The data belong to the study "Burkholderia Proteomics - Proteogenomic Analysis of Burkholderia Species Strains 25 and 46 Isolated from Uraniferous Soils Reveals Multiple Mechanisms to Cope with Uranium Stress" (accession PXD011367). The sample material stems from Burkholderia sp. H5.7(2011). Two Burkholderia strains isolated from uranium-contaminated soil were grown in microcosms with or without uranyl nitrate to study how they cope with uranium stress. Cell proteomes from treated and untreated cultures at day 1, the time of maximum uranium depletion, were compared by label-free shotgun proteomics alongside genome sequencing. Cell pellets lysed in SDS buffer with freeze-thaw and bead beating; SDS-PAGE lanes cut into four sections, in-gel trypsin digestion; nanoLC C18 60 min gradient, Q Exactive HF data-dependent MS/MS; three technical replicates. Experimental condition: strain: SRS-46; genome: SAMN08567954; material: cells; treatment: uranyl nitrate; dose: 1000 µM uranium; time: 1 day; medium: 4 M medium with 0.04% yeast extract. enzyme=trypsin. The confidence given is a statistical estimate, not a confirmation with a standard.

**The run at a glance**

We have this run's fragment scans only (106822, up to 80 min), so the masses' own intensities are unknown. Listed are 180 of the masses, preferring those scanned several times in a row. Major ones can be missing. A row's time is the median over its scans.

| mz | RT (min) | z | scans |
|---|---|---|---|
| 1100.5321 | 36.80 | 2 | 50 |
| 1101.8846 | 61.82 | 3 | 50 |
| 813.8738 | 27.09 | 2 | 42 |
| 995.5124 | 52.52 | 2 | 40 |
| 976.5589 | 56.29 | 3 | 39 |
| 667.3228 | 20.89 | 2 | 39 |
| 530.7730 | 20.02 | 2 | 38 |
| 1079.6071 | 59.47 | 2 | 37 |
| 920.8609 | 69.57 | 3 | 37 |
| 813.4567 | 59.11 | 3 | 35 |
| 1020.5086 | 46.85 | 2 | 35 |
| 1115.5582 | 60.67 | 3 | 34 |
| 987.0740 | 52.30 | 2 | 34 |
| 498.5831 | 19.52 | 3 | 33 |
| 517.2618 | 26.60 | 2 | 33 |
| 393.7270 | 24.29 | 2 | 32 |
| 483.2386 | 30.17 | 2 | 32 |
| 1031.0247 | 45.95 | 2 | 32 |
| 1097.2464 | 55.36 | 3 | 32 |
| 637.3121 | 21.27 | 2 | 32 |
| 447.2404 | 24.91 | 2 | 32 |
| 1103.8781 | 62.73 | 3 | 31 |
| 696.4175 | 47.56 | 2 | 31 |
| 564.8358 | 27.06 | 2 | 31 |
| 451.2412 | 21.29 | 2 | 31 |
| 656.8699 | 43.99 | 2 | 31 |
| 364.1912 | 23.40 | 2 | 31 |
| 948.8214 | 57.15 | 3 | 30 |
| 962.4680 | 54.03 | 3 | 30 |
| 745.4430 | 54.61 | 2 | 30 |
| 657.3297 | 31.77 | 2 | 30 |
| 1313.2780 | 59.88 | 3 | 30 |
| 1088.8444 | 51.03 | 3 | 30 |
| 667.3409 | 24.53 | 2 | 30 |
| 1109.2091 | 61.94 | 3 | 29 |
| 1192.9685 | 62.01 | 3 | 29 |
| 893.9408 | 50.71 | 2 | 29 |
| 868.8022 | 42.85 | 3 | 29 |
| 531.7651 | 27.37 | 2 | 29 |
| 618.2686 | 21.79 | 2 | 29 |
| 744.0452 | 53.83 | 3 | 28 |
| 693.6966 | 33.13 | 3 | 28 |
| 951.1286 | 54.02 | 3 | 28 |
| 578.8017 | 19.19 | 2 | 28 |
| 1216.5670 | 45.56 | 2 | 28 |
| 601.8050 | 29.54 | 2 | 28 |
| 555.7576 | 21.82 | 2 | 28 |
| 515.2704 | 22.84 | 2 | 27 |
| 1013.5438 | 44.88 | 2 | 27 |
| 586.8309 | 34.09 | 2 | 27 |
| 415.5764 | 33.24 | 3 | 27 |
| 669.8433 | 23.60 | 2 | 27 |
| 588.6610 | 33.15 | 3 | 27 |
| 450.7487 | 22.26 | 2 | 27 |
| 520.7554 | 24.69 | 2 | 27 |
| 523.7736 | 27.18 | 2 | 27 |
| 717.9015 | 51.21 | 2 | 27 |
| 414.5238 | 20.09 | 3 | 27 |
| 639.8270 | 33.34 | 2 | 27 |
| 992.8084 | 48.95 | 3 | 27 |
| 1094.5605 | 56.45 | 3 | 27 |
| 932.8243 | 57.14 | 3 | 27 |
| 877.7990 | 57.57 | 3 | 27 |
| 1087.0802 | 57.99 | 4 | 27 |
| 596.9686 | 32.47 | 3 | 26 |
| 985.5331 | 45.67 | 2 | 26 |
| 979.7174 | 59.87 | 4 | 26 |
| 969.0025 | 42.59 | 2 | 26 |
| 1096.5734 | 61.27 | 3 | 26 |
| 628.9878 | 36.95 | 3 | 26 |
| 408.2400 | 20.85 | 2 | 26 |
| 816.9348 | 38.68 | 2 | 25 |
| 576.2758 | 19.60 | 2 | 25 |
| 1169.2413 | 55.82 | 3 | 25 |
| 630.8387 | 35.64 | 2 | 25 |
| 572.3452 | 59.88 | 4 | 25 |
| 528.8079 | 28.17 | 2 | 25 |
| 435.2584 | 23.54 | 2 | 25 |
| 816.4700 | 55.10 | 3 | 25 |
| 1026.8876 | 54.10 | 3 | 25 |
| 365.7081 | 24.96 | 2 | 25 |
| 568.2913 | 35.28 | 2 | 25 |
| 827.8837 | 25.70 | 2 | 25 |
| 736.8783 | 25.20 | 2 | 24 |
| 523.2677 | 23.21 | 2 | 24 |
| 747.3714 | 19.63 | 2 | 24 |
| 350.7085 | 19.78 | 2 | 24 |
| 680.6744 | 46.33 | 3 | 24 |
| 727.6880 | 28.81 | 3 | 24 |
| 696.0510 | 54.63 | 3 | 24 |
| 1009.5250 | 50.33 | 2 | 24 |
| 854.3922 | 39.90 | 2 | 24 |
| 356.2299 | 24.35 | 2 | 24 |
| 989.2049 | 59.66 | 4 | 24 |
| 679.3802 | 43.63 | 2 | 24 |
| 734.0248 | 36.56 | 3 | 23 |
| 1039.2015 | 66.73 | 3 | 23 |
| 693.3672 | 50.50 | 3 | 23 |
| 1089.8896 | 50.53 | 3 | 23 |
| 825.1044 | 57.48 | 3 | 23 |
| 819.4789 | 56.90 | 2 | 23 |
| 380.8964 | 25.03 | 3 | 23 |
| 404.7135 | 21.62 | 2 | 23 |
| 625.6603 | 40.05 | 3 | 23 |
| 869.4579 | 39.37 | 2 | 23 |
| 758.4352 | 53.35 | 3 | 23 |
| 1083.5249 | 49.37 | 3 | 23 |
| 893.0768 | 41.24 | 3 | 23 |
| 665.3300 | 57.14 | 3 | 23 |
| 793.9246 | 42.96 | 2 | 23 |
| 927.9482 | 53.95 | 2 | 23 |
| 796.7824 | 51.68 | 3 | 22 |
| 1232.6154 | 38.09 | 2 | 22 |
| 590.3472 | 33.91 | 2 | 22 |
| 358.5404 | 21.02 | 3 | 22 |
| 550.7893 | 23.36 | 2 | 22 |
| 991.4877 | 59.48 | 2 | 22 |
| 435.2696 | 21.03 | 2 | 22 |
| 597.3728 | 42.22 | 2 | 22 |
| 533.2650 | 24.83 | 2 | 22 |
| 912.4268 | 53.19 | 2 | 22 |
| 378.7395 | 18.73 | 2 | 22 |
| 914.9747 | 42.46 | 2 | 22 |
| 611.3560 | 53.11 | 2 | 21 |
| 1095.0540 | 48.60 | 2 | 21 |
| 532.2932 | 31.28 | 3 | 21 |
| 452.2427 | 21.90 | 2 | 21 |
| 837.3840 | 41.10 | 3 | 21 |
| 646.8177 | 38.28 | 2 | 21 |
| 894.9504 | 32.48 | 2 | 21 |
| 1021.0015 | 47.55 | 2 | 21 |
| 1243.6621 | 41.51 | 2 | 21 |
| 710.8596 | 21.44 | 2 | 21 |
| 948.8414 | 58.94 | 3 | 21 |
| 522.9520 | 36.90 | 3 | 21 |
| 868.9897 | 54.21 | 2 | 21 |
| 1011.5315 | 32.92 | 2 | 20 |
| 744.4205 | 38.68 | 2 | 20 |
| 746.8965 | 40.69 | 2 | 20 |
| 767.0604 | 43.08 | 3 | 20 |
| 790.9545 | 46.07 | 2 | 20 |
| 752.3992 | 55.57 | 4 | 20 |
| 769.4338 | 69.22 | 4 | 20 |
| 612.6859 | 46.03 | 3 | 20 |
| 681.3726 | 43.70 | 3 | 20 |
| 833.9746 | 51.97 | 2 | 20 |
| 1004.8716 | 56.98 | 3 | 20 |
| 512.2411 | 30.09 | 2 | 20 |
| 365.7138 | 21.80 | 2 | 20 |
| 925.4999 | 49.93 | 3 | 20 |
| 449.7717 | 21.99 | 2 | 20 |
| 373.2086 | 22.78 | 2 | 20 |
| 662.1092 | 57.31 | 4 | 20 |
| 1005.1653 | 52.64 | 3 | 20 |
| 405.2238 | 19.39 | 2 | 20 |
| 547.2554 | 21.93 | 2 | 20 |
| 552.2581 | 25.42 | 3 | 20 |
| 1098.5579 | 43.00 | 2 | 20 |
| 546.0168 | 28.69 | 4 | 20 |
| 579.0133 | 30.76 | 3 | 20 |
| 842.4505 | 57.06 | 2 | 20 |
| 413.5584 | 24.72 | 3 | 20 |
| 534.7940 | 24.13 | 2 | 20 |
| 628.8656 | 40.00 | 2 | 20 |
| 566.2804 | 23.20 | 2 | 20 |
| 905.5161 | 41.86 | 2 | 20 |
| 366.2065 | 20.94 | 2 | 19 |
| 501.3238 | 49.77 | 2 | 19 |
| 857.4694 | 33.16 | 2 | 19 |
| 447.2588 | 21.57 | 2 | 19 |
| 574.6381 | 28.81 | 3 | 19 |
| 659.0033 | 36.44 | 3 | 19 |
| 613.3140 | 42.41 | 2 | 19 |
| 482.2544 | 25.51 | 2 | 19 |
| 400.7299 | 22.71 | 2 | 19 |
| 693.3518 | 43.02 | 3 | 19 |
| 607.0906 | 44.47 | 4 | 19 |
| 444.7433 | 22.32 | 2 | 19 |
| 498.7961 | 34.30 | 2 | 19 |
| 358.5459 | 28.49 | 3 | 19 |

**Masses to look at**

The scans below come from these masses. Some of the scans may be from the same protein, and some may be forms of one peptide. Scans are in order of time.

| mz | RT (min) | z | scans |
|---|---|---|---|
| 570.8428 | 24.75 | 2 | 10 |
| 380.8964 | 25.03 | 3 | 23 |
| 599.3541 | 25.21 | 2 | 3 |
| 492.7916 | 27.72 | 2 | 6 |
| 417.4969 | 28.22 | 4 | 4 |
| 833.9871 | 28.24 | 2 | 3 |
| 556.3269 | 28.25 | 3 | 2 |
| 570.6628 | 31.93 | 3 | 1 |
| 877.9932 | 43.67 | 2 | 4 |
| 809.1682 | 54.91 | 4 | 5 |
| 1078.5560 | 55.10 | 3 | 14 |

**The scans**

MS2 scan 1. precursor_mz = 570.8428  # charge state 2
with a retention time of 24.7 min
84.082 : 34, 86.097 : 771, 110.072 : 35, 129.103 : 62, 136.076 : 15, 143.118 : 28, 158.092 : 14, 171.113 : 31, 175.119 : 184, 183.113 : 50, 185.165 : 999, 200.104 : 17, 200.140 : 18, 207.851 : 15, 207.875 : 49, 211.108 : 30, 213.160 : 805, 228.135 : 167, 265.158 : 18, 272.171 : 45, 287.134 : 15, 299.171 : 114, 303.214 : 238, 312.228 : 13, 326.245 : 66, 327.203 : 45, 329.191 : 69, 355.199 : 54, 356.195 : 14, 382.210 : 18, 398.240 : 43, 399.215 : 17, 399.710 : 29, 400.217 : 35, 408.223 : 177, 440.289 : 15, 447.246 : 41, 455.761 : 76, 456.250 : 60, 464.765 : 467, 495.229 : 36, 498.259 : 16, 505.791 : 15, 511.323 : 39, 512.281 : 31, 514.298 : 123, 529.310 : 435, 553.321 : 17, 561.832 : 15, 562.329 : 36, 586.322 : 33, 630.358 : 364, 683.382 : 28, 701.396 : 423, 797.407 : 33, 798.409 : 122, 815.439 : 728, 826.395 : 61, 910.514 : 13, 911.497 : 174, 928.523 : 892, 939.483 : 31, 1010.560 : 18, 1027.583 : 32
Ranked matches:
1. IVLNATPEKR (50%)
2. LVLNATPEKR (50%)
The I/L forms fit the peaks equally well.
Protein: 3-oxoacid CoA-transferase, A subunit (DM43_3345, A0AA89CEQ4, Burkholderia cepacia)
Peak assignments (top candidate): 175.12 is y1 | 303.21 is y2 | 529.31 is y4 | 630.36 is y5 | 701.40 is y6 | 815.44 is y7 | 408.22 is y7^2 | 928.52 is y8 | 464.77 is y8^2 | 1027.58 is y9 | 514.30 is y9^2 | 213.16 is b2 | 326.25 is b3 | 440.29 is b4 | 511.32 is b5 | 158.09 is y1-17 | 512.28 is y4-17 | 683.38 is y6-18 | 798.41 is y7-17 | 399.22 is y7-18^2 | 399.71 is y7-17^2 | 910.51 is y8-18 | 911.50 is y8-17 | 455.76 is y8-18^2 | 456.25 is y8-17^2 | 1010.56 is y9-17 | 505.79 is y9-17^2 | 185.17 is a2 | 561.83 is precursor-18^2 | 562.33 is precursor-17^2 | 200.14 is int(LN-28) | 228.14 is int(LN) | 287.13 is int(NAT) | 299.17 is int(LNA) | 327.20 is int(VLN) | 355.20 is int(PEK) | 398.24 is int(VLNA) | 400.22 is int(LNAT) | 84.08 is imm. K-17 | 86.10 is imm. L/I

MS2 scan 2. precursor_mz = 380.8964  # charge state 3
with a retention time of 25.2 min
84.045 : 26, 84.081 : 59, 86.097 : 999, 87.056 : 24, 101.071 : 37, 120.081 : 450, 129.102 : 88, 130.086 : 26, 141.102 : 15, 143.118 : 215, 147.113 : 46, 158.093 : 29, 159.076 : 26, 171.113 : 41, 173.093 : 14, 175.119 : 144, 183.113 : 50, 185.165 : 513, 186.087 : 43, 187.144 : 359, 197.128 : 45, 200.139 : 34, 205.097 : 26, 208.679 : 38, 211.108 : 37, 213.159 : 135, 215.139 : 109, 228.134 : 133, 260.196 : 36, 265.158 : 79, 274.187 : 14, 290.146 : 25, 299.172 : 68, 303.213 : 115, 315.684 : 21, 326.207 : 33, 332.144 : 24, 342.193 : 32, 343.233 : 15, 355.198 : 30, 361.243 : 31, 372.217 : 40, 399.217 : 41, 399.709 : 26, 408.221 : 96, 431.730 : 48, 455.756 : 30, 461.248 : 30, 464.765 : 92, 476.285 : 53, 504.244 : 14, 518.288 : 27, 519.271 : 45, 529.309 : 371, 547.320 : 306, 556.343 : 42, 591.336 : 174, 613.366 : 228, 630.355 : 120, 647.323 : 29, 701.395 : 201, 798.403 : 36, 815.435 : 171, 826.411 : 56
Ranked matches:
1. IVLNATPEKR (50%)
2. LVLNATPEKR (50%)
The I/L forms fit the peaks equally well.
Protein: 3-oxoacid CoA-transferase, A subunit (DM43_3345, A0AA89CEQ4, Burkholderia cepacia)
Peak assignments (top candidate): 175.12 is y1 | 303.21 is y2 | 529.31 is y4 | 265.16 is y4^2 | 630.36 is y5 | 315.68 is y5^2 | 701.40 is y6 | 815.44 is y7 | 408.22 is y7^2 | 464.77 is y8^2 | 213.16 is b2 | 158.09 is y1-17 | 342.19 is y6-18^2 | 798.40 is y7-17 | 399.22 is y7-18^2 | 399.71 is y7-17^2 | 455.76 is y8-18^2 | 185.17 is a2 | 173.09 is int(AT) | 186.09 is int(NA) | 200.14 is int(LN-28) | 228.13 is int(LN) | 299.17 is int(LNA) | 355.20 is int(PEK) | 84.05 is imm. E-18 | 84.08 is imm. K-17 | 86.10 is imm. L/I | 87.06 is imm. N

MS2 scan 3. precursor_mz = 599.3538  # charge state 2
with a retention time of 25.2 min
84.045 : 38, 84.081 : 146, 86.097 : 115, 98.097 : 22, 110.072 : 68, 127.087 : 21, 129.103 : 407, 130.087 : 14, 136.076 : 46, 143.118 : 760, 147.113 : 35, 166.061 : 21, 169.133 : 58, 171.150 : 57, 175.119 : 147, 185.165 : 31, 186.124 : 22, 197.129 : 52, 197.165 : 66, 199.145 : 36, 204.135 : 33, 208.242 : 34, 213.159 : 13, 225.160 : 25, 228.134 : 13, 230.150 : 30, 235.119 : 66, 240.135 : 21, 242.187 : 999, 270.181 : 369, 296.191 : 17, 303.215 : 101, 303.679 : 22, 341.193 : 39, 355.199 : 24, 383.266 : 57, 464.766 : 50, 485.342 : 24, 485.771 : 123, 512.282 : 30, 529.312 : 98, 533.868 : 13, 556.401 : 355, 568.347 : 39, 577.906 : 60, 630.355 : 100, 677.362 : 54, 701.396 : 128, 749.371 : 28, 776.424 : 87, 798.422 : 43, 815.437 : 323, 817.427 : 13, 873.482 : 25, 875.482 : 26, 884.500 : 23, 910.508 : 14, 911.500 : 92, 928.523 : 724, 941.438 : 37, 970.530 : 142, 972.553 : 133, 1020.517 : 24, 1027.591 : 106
Ranked matches:
1. (+57.02)-IVLNATPEKR (40%)
2. (+57.02)-LVLNATPEKR (40%)
The I/L forms fit the peaks equally well.
Protein: 3-oxoacid CoA-transferase, A subunit (DM43_3345, A0AA89CEQ4, Burkholderia cepacia)
Peak assignments (top candidate): 175.12 is y1 | 303.22 is y2 | 529.31 is y4 | 630.36 is y5 | 701.40 is y6 | 815.44 is y7 | 928.52 is y8 | 464.77 is y8^2 | 1027.59 is y9 | 270.18 is b2 | 383.27 is b3 | 568.35 is b5 | 512.28 is y4-17 | 910.51 is y8-18 | 911.50 is y8-17 | 143.12 is a1 | 242.19 is a2 | 185.17 is int(VL-28) | 213.16 is int(VL) | 228.13 is int(LN) | 355.20 is int(PEK) | 84.05 is imm. E-18 | 84.08 is imm. K-17 | 86.10 is imm. L/I

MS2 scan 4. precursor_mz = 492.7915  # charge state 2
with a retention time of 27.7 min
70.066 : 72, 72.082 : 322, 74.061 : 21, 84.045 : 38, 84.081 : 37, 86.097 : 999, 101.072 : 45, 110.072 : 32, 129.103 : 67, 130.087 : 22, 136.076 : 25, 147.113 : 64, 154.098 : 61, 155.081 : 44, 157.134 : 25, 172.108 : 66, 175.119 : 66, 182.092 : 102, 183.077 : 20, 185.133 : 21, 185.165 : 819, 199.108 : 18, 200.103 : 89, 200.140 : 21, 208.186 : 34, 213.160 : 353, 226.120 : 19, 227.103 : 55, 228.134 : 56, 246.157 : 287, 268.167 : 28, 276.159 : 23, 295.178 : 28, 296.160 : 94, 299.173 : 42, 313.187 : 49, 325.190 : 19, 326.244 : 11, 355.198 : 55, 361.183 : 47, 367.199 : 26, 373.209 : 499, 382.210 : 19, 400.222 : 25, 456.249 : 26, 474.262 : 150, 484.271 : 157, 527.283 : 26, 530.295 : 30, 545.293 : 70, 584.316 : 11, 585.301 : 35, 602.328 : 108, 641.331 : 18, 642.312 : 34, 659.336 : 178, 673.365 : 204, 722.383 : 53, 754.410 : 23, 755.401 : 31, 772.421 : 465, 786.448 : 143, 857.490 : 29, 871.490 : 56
Ranked matches:
1. IVLNATPEK (50%)
2. LVLNATPEK (50%)
The I/L forms fit the peaks equally well.
Protein: 3-oxoacid CoA-transferase, A subunit (DM43_3345, A0AA89CEQ4, Burkholderia cepacia)
Peak assignments (top candidate): 147.11 is y1 | 276.16 is y2 | 373.21 is y3 | 545.29 is y5 | 659.34 is y6 | 772.42 is y7 | 871.49 is y8 | 213.16 is b2 | 326.24 is b3 | 129.10 is y1-18 | 130.09 is y1-17 | 355.20 is y3-18 | 456.25 is y4-18 | 527.28 is y5-18 | 641.33 is y6-18 | 642.31 is y6-17 | 754.41 is y7-18 | 755.40 is y7-17 | 185.17 is a2 | 199.11 is int(TP) | 200.14 is int(LN-28) | 227.10 is int(PE) | 228.13 is int(LN) | 299.17 is int(LNA) | 400.22 is int(LNAT) | 70.07 is imm. P | 72.08 is imm. V | 74.06 is imm. T | 84.05 is imm. E-18 | 84.08 is imm. K-17 | 86.10 is imm. L/I

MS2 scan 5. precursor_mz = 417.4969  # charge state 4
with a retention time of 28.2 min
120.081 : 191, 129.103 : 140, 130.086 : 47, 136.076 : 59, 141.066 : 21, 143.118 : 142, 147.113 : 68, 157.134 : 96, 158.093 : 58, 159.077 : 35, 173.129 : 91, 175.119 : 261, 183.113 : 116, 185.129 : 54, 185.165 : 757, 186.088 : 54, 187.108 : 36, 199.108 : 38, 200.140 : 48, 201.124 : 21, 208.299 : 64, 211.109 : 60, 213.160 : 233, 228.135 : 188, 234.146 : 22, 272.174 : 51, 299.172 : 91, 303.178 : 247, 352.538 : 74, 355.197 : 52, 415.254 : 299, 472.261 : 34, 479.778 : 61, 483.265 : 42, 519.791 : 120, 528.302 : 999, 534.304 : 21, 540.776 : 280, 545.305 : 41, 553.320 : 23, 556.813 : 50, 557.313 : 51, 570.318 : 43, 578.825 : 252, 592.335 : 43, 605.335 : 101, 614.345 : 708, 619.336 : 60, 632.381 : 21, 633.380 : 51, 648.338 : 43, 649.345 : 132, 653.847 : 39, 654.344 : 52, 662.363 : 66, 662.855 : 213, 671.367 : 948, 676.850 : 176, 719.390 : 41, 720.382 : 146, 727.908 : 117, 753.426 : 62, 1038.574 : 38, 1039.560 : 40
Ranked matches:
1. IVLNATPEKRIEQR (50%)
2. LVLNATPEKRIEQR (50%)
The I/L forms fit the peaks equally well.
Protein: 3-oxoacid CoA-transferase, A subunit (DM43_3345, A0AA89CEQ4, Burkholderia cepacia)
Peak assignments (top candidate): 175.12 is y1 | 303.18 is y2 | 545.31 is y4 | 415.25 is y6^2 | 479.78 is y7^2 | 528.30 is y8^2 | 352.54 is y8^3 | 578.83 is y9^2 | 614.35 is y10^2 | 671.37 is y11^2 | 727.91 is y12^2 | 213.16 is b2 | 158.09 is y1-17 | 1038.57 is y8-17 | 519.79 is y8-17^2 | 570.32 is y9-17^2 | 605.34 is y10-18^2 | 662.36 is y11-18^2 | 662.86 is y11-17^2 | 719.39 is y12-17^2 | 553.32 is b10-17^2 | 185.17 is a2 | 186.09 is int(NA) | 199.11 is int(TP) | 200.14 is int(LN-28) | 228.14 is int(LN) | 299.17 is int(LNA) | 355.20 is int(PEK) | 753.43 is int(PEKRIE)

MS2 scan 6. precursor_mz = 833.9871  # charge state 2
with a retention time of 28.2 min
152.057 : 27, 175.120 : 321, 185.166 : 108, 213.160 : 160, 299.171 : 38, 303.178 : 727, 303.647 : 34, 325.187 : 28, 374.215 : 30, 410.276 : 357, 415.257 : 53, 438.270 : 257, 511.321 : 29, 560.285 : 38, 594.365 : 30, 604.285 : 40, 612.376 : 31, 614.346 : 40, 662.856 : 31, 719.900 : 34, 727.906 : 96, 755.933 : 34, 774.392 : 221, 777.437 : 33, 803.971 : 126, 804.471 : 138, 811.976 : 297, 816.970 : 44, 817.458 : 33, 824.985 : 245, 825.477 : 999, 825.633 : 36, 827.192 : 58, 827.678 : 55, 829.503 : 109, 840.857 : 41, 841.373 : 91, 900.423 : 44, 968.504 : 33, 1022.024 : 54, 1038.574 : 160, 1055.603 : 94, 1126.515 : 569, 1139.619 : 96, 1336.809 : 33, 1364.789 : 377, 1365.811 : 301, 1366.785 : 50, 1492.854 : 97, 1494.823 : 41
Ranked matches:
1. IVLNATPEKRIEQR (50%)
2. LVLNATPEKRIEQR (50%)
The I/L forms fit the peaks equally well.
Protein: 3-oxoacid CoA-transferase, A subunit (DM43_3345, A0AA89CEQ4, Burkholderia cepacia)
Peak assignments (top candidate): 175.12 is y1 | 303.18 is y2 | 829.50 is y6 | 1055.60 is y8 | 614.35 is y10^2 | 727.91 is y12^2 | 777.44 is y13^2 | 213.16 is b2 | 511.32 is b5 | 612.38 is b6 | 1364.79 is b12 | 1492.85 is b13 | 1038.57 is y8-17 | 1139.62 is y9-17 | 662.86 is y11-17^2 | 594.37 is b6-18 | 185.17 is a2 | 824.99 is precursor-18^2 | 825.48 is precursor-17^2 | 299.17 is int(LNA)

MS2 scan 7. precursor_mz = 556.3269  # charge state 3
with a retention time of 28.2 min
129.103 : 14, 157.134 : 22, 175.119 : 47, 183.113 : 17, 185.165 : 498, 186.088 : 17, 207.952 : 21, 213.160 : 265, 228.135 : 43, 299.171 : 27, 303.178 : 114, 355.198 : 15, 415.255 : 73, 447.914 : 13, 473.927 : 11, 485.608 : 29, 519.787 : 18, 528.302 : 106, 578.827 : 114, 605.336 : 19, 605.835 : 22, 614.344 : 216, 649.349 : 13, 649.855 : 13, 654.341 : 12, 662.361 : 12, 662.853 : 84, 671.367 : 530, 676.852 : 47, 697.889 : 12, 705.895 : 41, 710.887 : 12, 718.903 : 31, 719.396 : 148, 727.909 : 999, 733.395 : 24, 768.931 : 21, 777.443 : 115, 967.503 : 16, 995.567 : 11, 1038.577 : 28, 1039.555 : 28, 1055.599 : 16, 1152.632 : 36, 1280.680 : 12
Ranked matches:
1. IVLNATPEKRIEQR (50%)
2. LVLNATPEKRIEQR (50%)
The I/L forms fit the peaks equally well.
Protein: 3-oxoacid CoA-transferase, A subunit (DM43_3345, A0AA89CEQ4, Burkholderia cepacia)
Peak assignments (top candidate): 175.12 is y1 | 303.18 is y2 | 415.26 is y6^2 | 1055.60 is y8 | 528.30 is y8^2 | 578.83 is y9^2 | 614.34 is y10^2 | 671.37 is y11^2 | 447.91 is y11^3 | 727.91 is y12^2 | 485.61 is y12^3 | 777.44 is y13^2 | 213.16 is b2 | 1038.58 is y8-17 | 519.79 is y8-17^2 | 605.34 is y10-18^2 | 605.84 is y10-17^2 | 662.36 is y11-18^2 | 662.85 is y11-17^2 | 718.90 is y12-18^2 | 719.40 is y12-17^2 | 768.93 is y13-17^2 | 185.17 is a2 | 186.09 is int(NA) | 228.14 is int(LN) | 299.17 is int(LNA) | 355.20 is int(PEK)

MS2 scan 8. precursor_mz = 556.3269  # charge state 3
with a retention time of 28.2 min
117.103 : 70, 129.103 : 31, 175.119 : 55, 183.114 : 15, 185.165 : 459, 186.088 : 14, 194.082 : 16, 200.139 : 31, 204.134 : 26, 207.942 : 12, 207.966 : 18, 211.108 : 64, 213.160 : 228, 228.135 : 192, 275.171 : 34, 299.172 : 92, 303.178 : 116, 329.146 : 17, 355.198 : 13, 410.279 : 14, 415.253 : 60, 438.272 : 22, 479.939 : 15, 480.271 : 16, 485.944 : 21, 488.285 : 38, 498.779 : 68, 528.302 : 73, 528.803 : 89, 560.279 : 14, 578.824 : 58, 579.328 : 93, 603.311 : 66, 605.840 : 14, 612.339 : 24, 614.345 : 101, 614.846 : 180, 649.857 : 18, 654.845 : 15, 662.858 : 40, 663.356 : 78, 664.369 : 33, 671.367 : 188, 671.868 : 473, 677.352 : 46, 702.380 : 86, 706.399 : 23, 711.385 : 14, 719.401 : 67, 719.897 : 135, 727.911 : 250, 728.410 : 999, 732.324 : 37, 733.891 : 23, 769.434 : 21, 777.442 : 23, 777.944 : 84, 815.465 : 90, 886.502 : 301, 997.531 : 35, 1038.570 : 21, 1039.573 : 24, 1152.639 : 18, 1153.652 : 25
Ranked matches:
1. IVLNATPEKRIEQR (50%)
2. LVLNATPEKRIEQR (50%)
The I/L forms fit the peaks equally well.
Protein: 3-oxoacid CoA-transferase, A subunit (DM43_3345, A0AA89CEQ4, Burkholderia cepacia)
Peak assignments (top candidate): 175.12 is y1 | 303.18 is y2 | 415.25 is y6^2 | 528.30 is y8^2 | 578.82 is y9^2 | 614.35 is y10^2 | 671.37 is y11^2 | 727.91 is y12^2 | 777.44 is y13^2 | 213.16 is b2 | 1038.57 is y8-17 | 662.86 is y11-17^2 | 719.40 is y12-17^2 | 185.17 is a2 | 299.17 is int(LNA) | 355.20 is int(PEK) | 528.80 is y8^2 13C | 1039.57 is y8-17 13C

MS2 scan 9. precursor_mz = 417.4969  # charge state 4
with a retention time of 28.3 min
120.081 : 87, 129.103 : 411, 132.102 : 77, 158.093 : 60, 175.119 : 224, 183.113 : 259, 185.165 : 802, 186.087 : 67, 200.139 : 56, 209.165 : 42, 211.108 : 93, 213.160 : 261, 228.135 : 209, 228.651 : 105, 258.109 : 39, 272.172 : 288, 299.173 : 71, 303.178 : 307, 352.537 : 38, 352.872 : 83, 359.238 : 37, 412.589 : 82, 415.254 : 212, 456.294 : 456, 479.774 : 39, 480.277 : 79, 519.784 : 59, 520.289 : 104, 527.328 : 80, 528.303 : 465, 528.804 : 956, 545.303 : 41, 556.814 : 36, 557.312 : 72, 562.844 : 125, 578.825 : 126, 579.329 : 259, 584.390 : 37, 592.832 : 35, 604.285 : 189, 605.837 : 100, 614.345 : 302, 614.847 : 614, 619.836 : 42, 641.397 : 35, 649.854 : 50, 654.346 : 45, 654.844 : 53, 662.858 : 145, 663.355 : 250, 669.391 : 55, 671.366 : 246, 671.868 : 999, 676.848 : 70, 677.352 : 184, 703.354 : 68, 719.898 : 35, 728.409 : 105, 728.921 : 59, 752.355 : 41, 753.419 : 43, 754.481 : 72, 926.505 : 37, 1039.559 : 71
Ranked matches:
1. IVLNATPEKRIEQR (50%)
2. LVLNATPEKRIEQR (50%)
The I/L forms fit the peaks equally well.
Protein: 3-oxoacid CoA-transferase, A subunit (DM43_3345, A0AA89CEQ4, Burkholderia cepacia)
Peak assignments (top candidate): 175.12 is y1 | 303.18 is y2 | 545.30 is y4 | 415.25 is y6^2 | 479.77 is y7^2 | 528.30 is y8^2 | 352.54 is y8^3 | 578.83 is y9^2 | 614.35 is y10^2 | 671.37 is y11^2 | 213.16 is b2 | 412.59 is b11^3 | 158.09 is y1-17 | 519.78 is y8-17^2 | 605.84 is y10-17^2 | 662.86 is y11-17^2 | 185.17 is a2 | 299.17 is int(LNA) | 527.33 is int(EKRI)

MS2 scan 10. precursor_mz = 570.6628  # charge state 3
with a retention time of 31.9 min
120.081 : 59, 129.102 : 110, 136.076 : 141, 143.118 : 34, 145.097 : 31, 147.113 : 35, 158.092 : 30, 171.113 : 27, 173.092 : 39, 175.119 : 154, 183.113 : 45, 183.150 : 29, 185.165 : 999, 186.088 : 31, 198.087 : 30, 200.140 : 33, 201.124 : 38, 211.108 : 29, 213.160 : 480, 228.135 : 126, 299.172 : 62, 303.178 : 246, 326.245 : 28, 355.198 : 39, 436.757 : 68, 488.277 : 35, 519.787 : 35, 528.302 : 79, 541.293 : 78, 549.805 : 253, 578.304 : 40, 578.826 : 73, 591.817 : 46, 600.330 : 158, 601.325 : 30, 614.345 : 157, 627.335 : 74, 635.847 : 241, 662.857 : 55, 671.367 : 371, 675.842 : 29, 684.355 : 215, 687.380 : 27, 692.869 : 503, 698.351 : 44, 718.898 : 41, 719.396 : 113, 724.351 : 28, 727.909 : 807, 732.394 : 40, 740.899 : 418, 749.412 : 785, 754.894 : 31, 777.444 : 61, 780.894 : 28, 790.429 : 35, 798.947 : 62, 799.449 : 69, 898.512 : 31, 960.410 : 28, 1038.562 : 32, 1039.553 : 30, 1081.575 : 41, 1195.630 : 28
Ranked matches:
1. IVLNATPEK(+43.01)RIEQR (45%)
2. LVLNATPEK(+43.01)RIEQR (45%)
The I/L forms fit the peaks equally well.
Protein: 3-oxoacid CoA-transferase, A subunit (DM43_3345, A0AA89CEQ4, Burkholderia cepacia)
Peak assignments (top candidate): 175.12 is y1 | 303.18 is y2 | 436.76 is y6^2 | 549.81 is y8^2 | 600.33 is y9^2 | 635.85 is y10^2 | 692.87 is y11^2 | 749.41 is y12^2 | 798.95 is y13^2 | 213.16 is b2 | 326.25 is b3 | 158.09 is y1-17 | 1081.58 is y8-17 | 541.29 is y8-17^2 | 591.82 is y9-17^2 | 627.34 is y10-17^2 | 684.36 is y11-17^2 | 740.90 is y12-17^2 | 790.43 is y13-17^2 | 185.17 is a2 | 145.10 is int(AT-28) | 173.09 is int(AT) | 186.09 is int(NA) | 200.14 is int(LN-28) | 228.14 is int(LN) | 299.17 is int(LNA) | 799.45 is y13^2 13C

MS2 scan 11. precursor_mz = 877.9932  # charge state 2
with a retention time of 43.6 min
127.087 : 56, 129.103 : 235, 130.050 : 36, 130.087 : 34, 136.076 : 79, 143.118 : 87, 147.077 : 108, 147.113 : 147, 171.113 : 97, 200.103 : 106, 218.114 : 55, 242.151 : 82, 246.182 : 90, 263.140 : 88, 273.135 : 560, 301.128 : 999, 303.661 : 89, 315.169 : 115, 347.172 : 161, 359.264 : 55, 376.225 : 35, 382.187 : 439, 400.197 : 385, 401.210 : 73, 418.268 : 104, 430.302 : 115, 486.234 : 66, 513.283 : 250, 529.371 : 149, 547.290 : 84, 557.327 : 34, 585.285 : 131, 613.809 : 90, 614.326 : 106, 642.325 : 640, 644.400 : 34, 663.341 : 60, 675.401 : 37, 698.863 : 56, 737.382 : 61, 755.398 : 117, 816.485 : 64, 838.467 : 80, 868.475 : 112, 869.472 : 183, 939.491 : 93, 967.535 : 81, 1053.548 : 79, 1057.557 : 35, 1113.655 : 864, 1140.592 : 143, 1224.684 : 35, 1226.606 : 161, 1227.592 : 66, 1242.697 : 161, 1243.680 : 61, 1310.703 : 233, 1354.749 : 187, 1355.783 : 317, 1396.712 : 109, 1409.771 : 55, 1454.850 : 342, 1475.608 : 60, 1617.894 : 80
Ranked matches:
1. HYVLEPSLTADVALVK (99%)
Protein: 3-oxoacid CoA-transferase, A subunit (DM43_3345, A0AA89CEQ4, Burkholderia cepacia)
Peak assignments: 147.11 is y1 | 246.18 is y2 | 359.26 is y3 | 430.30 is y4 | 529.37 is y5 | 644.40 is y6 | 816.49 is y8 | 1113.66 is y11 | 557.33 is y11^2 | 1242.70 is y12 | 1355.78 is y13 | 1454.85 is y14 | 1617.89 is y15 | 301.13 is b2 | 400.20 is b3 | 513.28 is b4 | 642.33 is b5 | 939.49 is b8 | 1226.61 is b11 | 613.81 is b11^2 | 663.34 is b12^2 | 1396.71 is b13 | 698.86 is b13^2 | 755.40 is b14^2 | 129.10 is y1-18 | 130.09 is y1-17 | 1224.68 is y12-18 | 382.19 is b3-18 | 547.29 is b10-18^2 | 273.14 is a2 | 614.33 is a5 | 869.47 is precursor-17^2 | 143.12 is int(VA-28) | 171.11 is int(VA) | 263.14 is int(YV) | 376.23 is int(YVL) | 585.29 is int(PSLTAD) | 136.08 is imm. Y

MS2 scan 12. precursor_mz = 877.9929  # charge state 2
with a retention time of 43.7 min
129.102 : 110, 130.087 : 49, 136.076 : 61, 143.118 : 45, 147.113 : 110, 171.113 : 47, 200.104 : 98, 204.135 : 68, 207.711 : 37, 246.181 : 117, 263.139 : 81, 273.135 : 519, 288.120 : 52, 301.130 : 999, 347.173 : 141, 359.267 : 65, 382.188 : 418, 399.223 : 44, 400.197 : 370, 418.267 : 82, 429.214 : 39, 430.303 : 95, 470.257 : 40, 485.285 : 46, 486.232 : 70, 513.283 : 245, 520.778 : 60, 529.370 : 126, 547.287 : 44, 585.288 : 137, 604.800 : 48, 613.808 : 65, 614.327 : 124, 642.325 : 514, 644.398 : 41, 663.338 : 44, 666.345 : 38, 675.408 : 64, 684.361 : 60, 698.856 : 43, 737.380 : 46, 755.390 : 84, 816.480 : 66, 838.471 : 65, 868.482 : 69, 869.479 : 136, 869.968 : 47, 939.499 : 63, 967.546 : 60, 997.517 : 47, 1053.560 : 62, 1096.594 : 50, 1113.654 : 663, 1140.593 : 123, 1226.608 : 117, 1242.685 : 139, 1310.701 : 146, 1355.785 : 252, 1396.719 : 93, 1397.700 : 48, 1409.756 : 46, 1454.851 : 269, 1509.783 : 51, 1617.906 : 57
Same precursor as scan 11 and at about the same time. The peaks in common include scan 11's y5, y6, y8, y11, y12, y13, y14 and y15.
Ranked matches:
1. HYVLEPSLTADVALVK (99%)
Protein: 3-oxoacid CoA-transferase, A subunit (DM43_3345, A0AA89CEQ4, Burkholderia cepacia)
Peak assignments: 147.11 is y1 | 246.18 is y2 | 359.27 is y3 | 430.30 is y4 | 529.37 is y5 | 644.40 is y6 | 816.48 is y8 | 1113.65 is y11 | 1242.69 is y12 | 1355.79 is y13 | 1454.85 is y14 | 1617.91 is y15 | 301.13 is b2 | 400.20 is b3 | 513.28 is b4 | 642.33 is b5 | 939.50 is b8 | 470.26 is b8^2 | 520.78 is b9^2 | 1226.61 is b11 | 613.81 is b11^2 | 663.34 is b12^2 | 1396.72 is b13 | 698.86 is b13^2 | 1509.78 is b14 | 755.39 is b14^2 | 129.10 is y1-18 | 130.09 is y1-17 | 382.19 is b3-18 | 547.29 is b10-18^2 | 604.80 is b11-18^2 | 273.14 is a2 | 485.29 is a4 | 614.33 is a5 | 869.48 is precursor-17^2 | 143.12 is int(VA-28) | 171.11 is int(VA) | 263.14 is int(YV) | 288.12 is int(TAD) | 399.22 is int(PSLT) | 585.29 is int(PSLTAD) | 136.08 is imm. Y

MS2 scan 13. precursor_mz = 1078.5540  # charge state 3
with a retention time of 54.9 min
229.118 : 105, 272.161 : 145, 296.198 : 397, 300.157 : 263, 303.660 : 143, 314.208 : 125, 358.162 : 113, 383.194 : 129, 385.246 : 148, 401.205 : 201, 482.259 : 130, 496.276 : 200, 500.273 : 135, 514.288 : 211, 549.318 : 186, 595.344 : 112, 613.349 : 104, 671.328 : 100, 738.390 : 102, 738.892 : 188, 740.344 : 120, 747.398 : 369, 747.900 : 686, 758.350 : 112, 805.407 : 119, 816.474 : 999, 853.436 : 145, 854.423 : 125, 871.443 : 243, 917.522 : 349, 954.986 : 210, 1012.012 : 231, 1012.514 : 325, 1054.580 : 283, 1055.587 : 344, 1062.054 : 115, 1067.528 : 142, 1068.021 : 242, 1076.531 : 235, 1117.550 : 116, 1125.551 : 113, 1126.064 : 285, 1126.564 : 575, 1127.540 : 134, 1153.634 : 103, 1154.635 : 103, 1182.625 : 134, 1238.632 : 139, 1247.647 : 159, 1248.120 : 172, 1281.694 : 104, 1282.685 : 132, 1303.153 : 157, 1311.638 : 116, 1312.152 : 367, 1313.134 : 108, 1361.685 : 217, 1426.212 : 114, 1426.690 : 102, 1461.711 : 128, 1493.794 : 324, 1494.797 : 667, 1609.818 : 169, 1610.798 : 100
Ranked matches: not identified

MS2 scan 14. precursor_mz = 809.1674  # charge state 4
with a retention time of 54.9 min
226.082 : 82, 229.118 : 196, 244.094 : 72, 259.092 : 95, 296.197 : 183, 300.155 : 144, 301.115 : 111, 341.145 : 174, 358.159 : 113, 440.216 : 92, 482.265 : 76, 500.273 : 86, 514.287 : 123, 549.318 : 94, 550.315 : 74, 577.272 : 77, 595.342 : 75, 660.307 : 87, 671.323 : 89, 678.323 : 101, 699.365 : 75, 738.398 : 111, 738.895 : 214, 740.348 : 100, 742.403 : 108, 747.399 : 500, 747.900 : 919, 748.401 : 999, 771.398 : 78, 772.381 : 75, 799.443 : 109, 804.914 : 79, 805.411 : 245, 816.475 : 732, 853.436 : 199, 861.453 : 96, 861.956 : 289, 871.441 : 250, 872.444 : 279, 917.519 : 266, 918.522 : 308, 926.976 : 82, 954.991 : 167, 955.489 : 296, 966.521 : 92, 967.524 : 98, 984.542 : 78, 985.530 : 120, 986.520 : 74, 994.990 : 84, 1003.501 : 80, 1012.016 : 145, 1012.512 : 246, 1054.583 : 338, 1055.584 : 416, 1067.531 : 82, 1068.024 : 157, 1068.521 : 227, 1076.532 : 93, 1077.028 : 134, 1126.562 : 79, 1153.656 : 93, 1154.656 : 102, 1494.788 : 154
Ranked matches: none found

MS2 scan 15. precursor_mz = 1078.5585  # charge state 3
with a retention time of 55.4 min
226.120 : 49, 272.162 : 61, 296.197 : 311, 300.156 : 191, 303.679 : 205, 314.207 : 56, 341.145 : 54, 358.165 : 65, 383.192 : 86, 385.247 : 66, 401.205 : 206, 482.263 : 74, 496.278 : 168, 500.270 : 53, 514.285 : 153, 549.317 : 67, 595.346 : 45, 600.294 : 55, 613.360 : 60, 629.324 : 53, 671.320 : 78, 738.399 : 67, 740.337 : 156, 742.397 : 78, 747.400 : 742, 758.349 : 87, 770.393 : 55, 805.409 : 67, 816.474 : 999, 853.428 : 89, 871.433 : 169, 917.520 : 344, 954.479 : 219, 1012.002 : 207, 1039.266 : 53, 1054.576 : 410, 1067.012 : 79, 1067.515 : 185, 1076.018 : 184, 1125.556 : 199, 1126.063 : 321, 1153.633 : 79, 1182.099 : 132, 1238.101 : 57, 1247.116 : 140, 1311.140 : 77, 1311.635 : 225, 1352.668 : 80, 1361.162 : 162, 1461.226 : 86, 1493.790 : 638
Ranked matches:
1. ITVAEVEEIVENGT(+27.99)LDPDQVHTPGIFVQR (85%)
Protein: 3-oxoacid CoA-transferase, A subunit (DM43_3345, A0AA89CEQ4, Burkholderia cepacia)
Peak assignments: 549.32 is y4 | 816.47 is y7 | 917.52 is y8 | 1054.58 is y9 | 1153.63 is y10 | 1493.79 is y13 | 747.40 is y13^2 | 954.48 is y17^2 | 1076.02 is y19^2 | 1125.56 is y20^2 | 1182.10 is y21^2 | 1311.14 is y23^2 | 314.21 is b3 | 385.25 is b4 | 514.29 is b5 | 613.36 is b6 | 742.40 is b7 | 871.43 is b8 | 738.40 is y13-18^2 | 1067.01 is y19-18^2 | 1067.52 is y19-17^2 | 1238.10 is y22-17^2 | 296.20 is b3-18 | 496.28 is b5-18 | 595.35 is b6-18 | 853.43 is b8-18 | 272.16 is int(TVA) | 300.16 is int(VAE) | 341.15 is int(PDQ) | 401.21 is int(TVAE) | 1126.06 is y20^2 13C | 1311.64 is y23^2 13C

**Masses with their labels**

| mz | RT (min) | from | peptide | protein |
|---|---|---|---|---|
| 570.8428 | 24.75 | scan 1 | IVLNATPEKR (I or L uncertain) | 3-oxoacid CoA-transferase, A subunit (A0AA89CEQ4) |
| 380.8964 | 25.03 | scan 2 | IVLNATPEKR (I or L uncertain) | 3-oxoacid CoA-transferase, A subunit (A0AA89CEQ4) |
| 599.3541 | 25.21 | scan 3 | (+57.02)-IVLNATPEKR (I or L uncertain) | 3-oxoacid CoA-transferase, A subunit (A0AA89CEQ4) |
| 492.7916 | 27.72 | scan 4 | IVLNATPEK (I or L uncertain) | 3-oxoacid CoA-transferase, A subunit (A0AA89CEQ4) |
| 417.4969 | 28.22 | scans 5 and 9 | IVLNATPEKRIEQR (I or L uncertain) | 3-oxoacid CoA-transferase, A subunit (A0AA89CEQ4) |
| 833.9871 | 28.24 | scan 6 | IVLNATPEKRIEQR (I or L uncertain) | 3-oxoacid CoA-transferase, A subunit (A0AA89CEQ4) |
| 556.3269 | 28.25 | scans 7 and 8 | IVLNATPEKRIEQR (I or L uncertain) | 3-oxoacid CoA-transferase, A subunit (A0AA89CEQ4) |
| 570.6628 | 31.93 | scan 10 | IVLNATPEK(+43.01)RIEQR (I or L uncertain) | 3-oxoacid CoA-transferase, A subunit (A0AA89CEQ4) |
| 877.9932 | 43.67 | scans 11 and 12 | HYVLEPSLTADVALVK | 3-oxoacid CoA-transferase, A subunit (A0AA89CEQ4) |
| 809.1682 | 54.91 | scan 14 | unknown | - |
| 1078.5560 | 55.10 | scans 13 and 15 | ITVAEVEEIVENGT(+27.99)LDPDQVHTPGIFVQR | 3-oxoacid CoA-transferase, A subunit (A0AA89CEQ4) |

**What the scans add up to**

- Scans 1, 2, 3, 4, 5, 6, 7, 8, 9, 10, 11, 12 and 15: 5 peptides of 3-oxoacid CoA-transferase, A subunit (DM43_3345, A0AA89CEQ4, Burkholderia cepacia). These scans cover residues 141-156 and 185-227 of its 234 residues.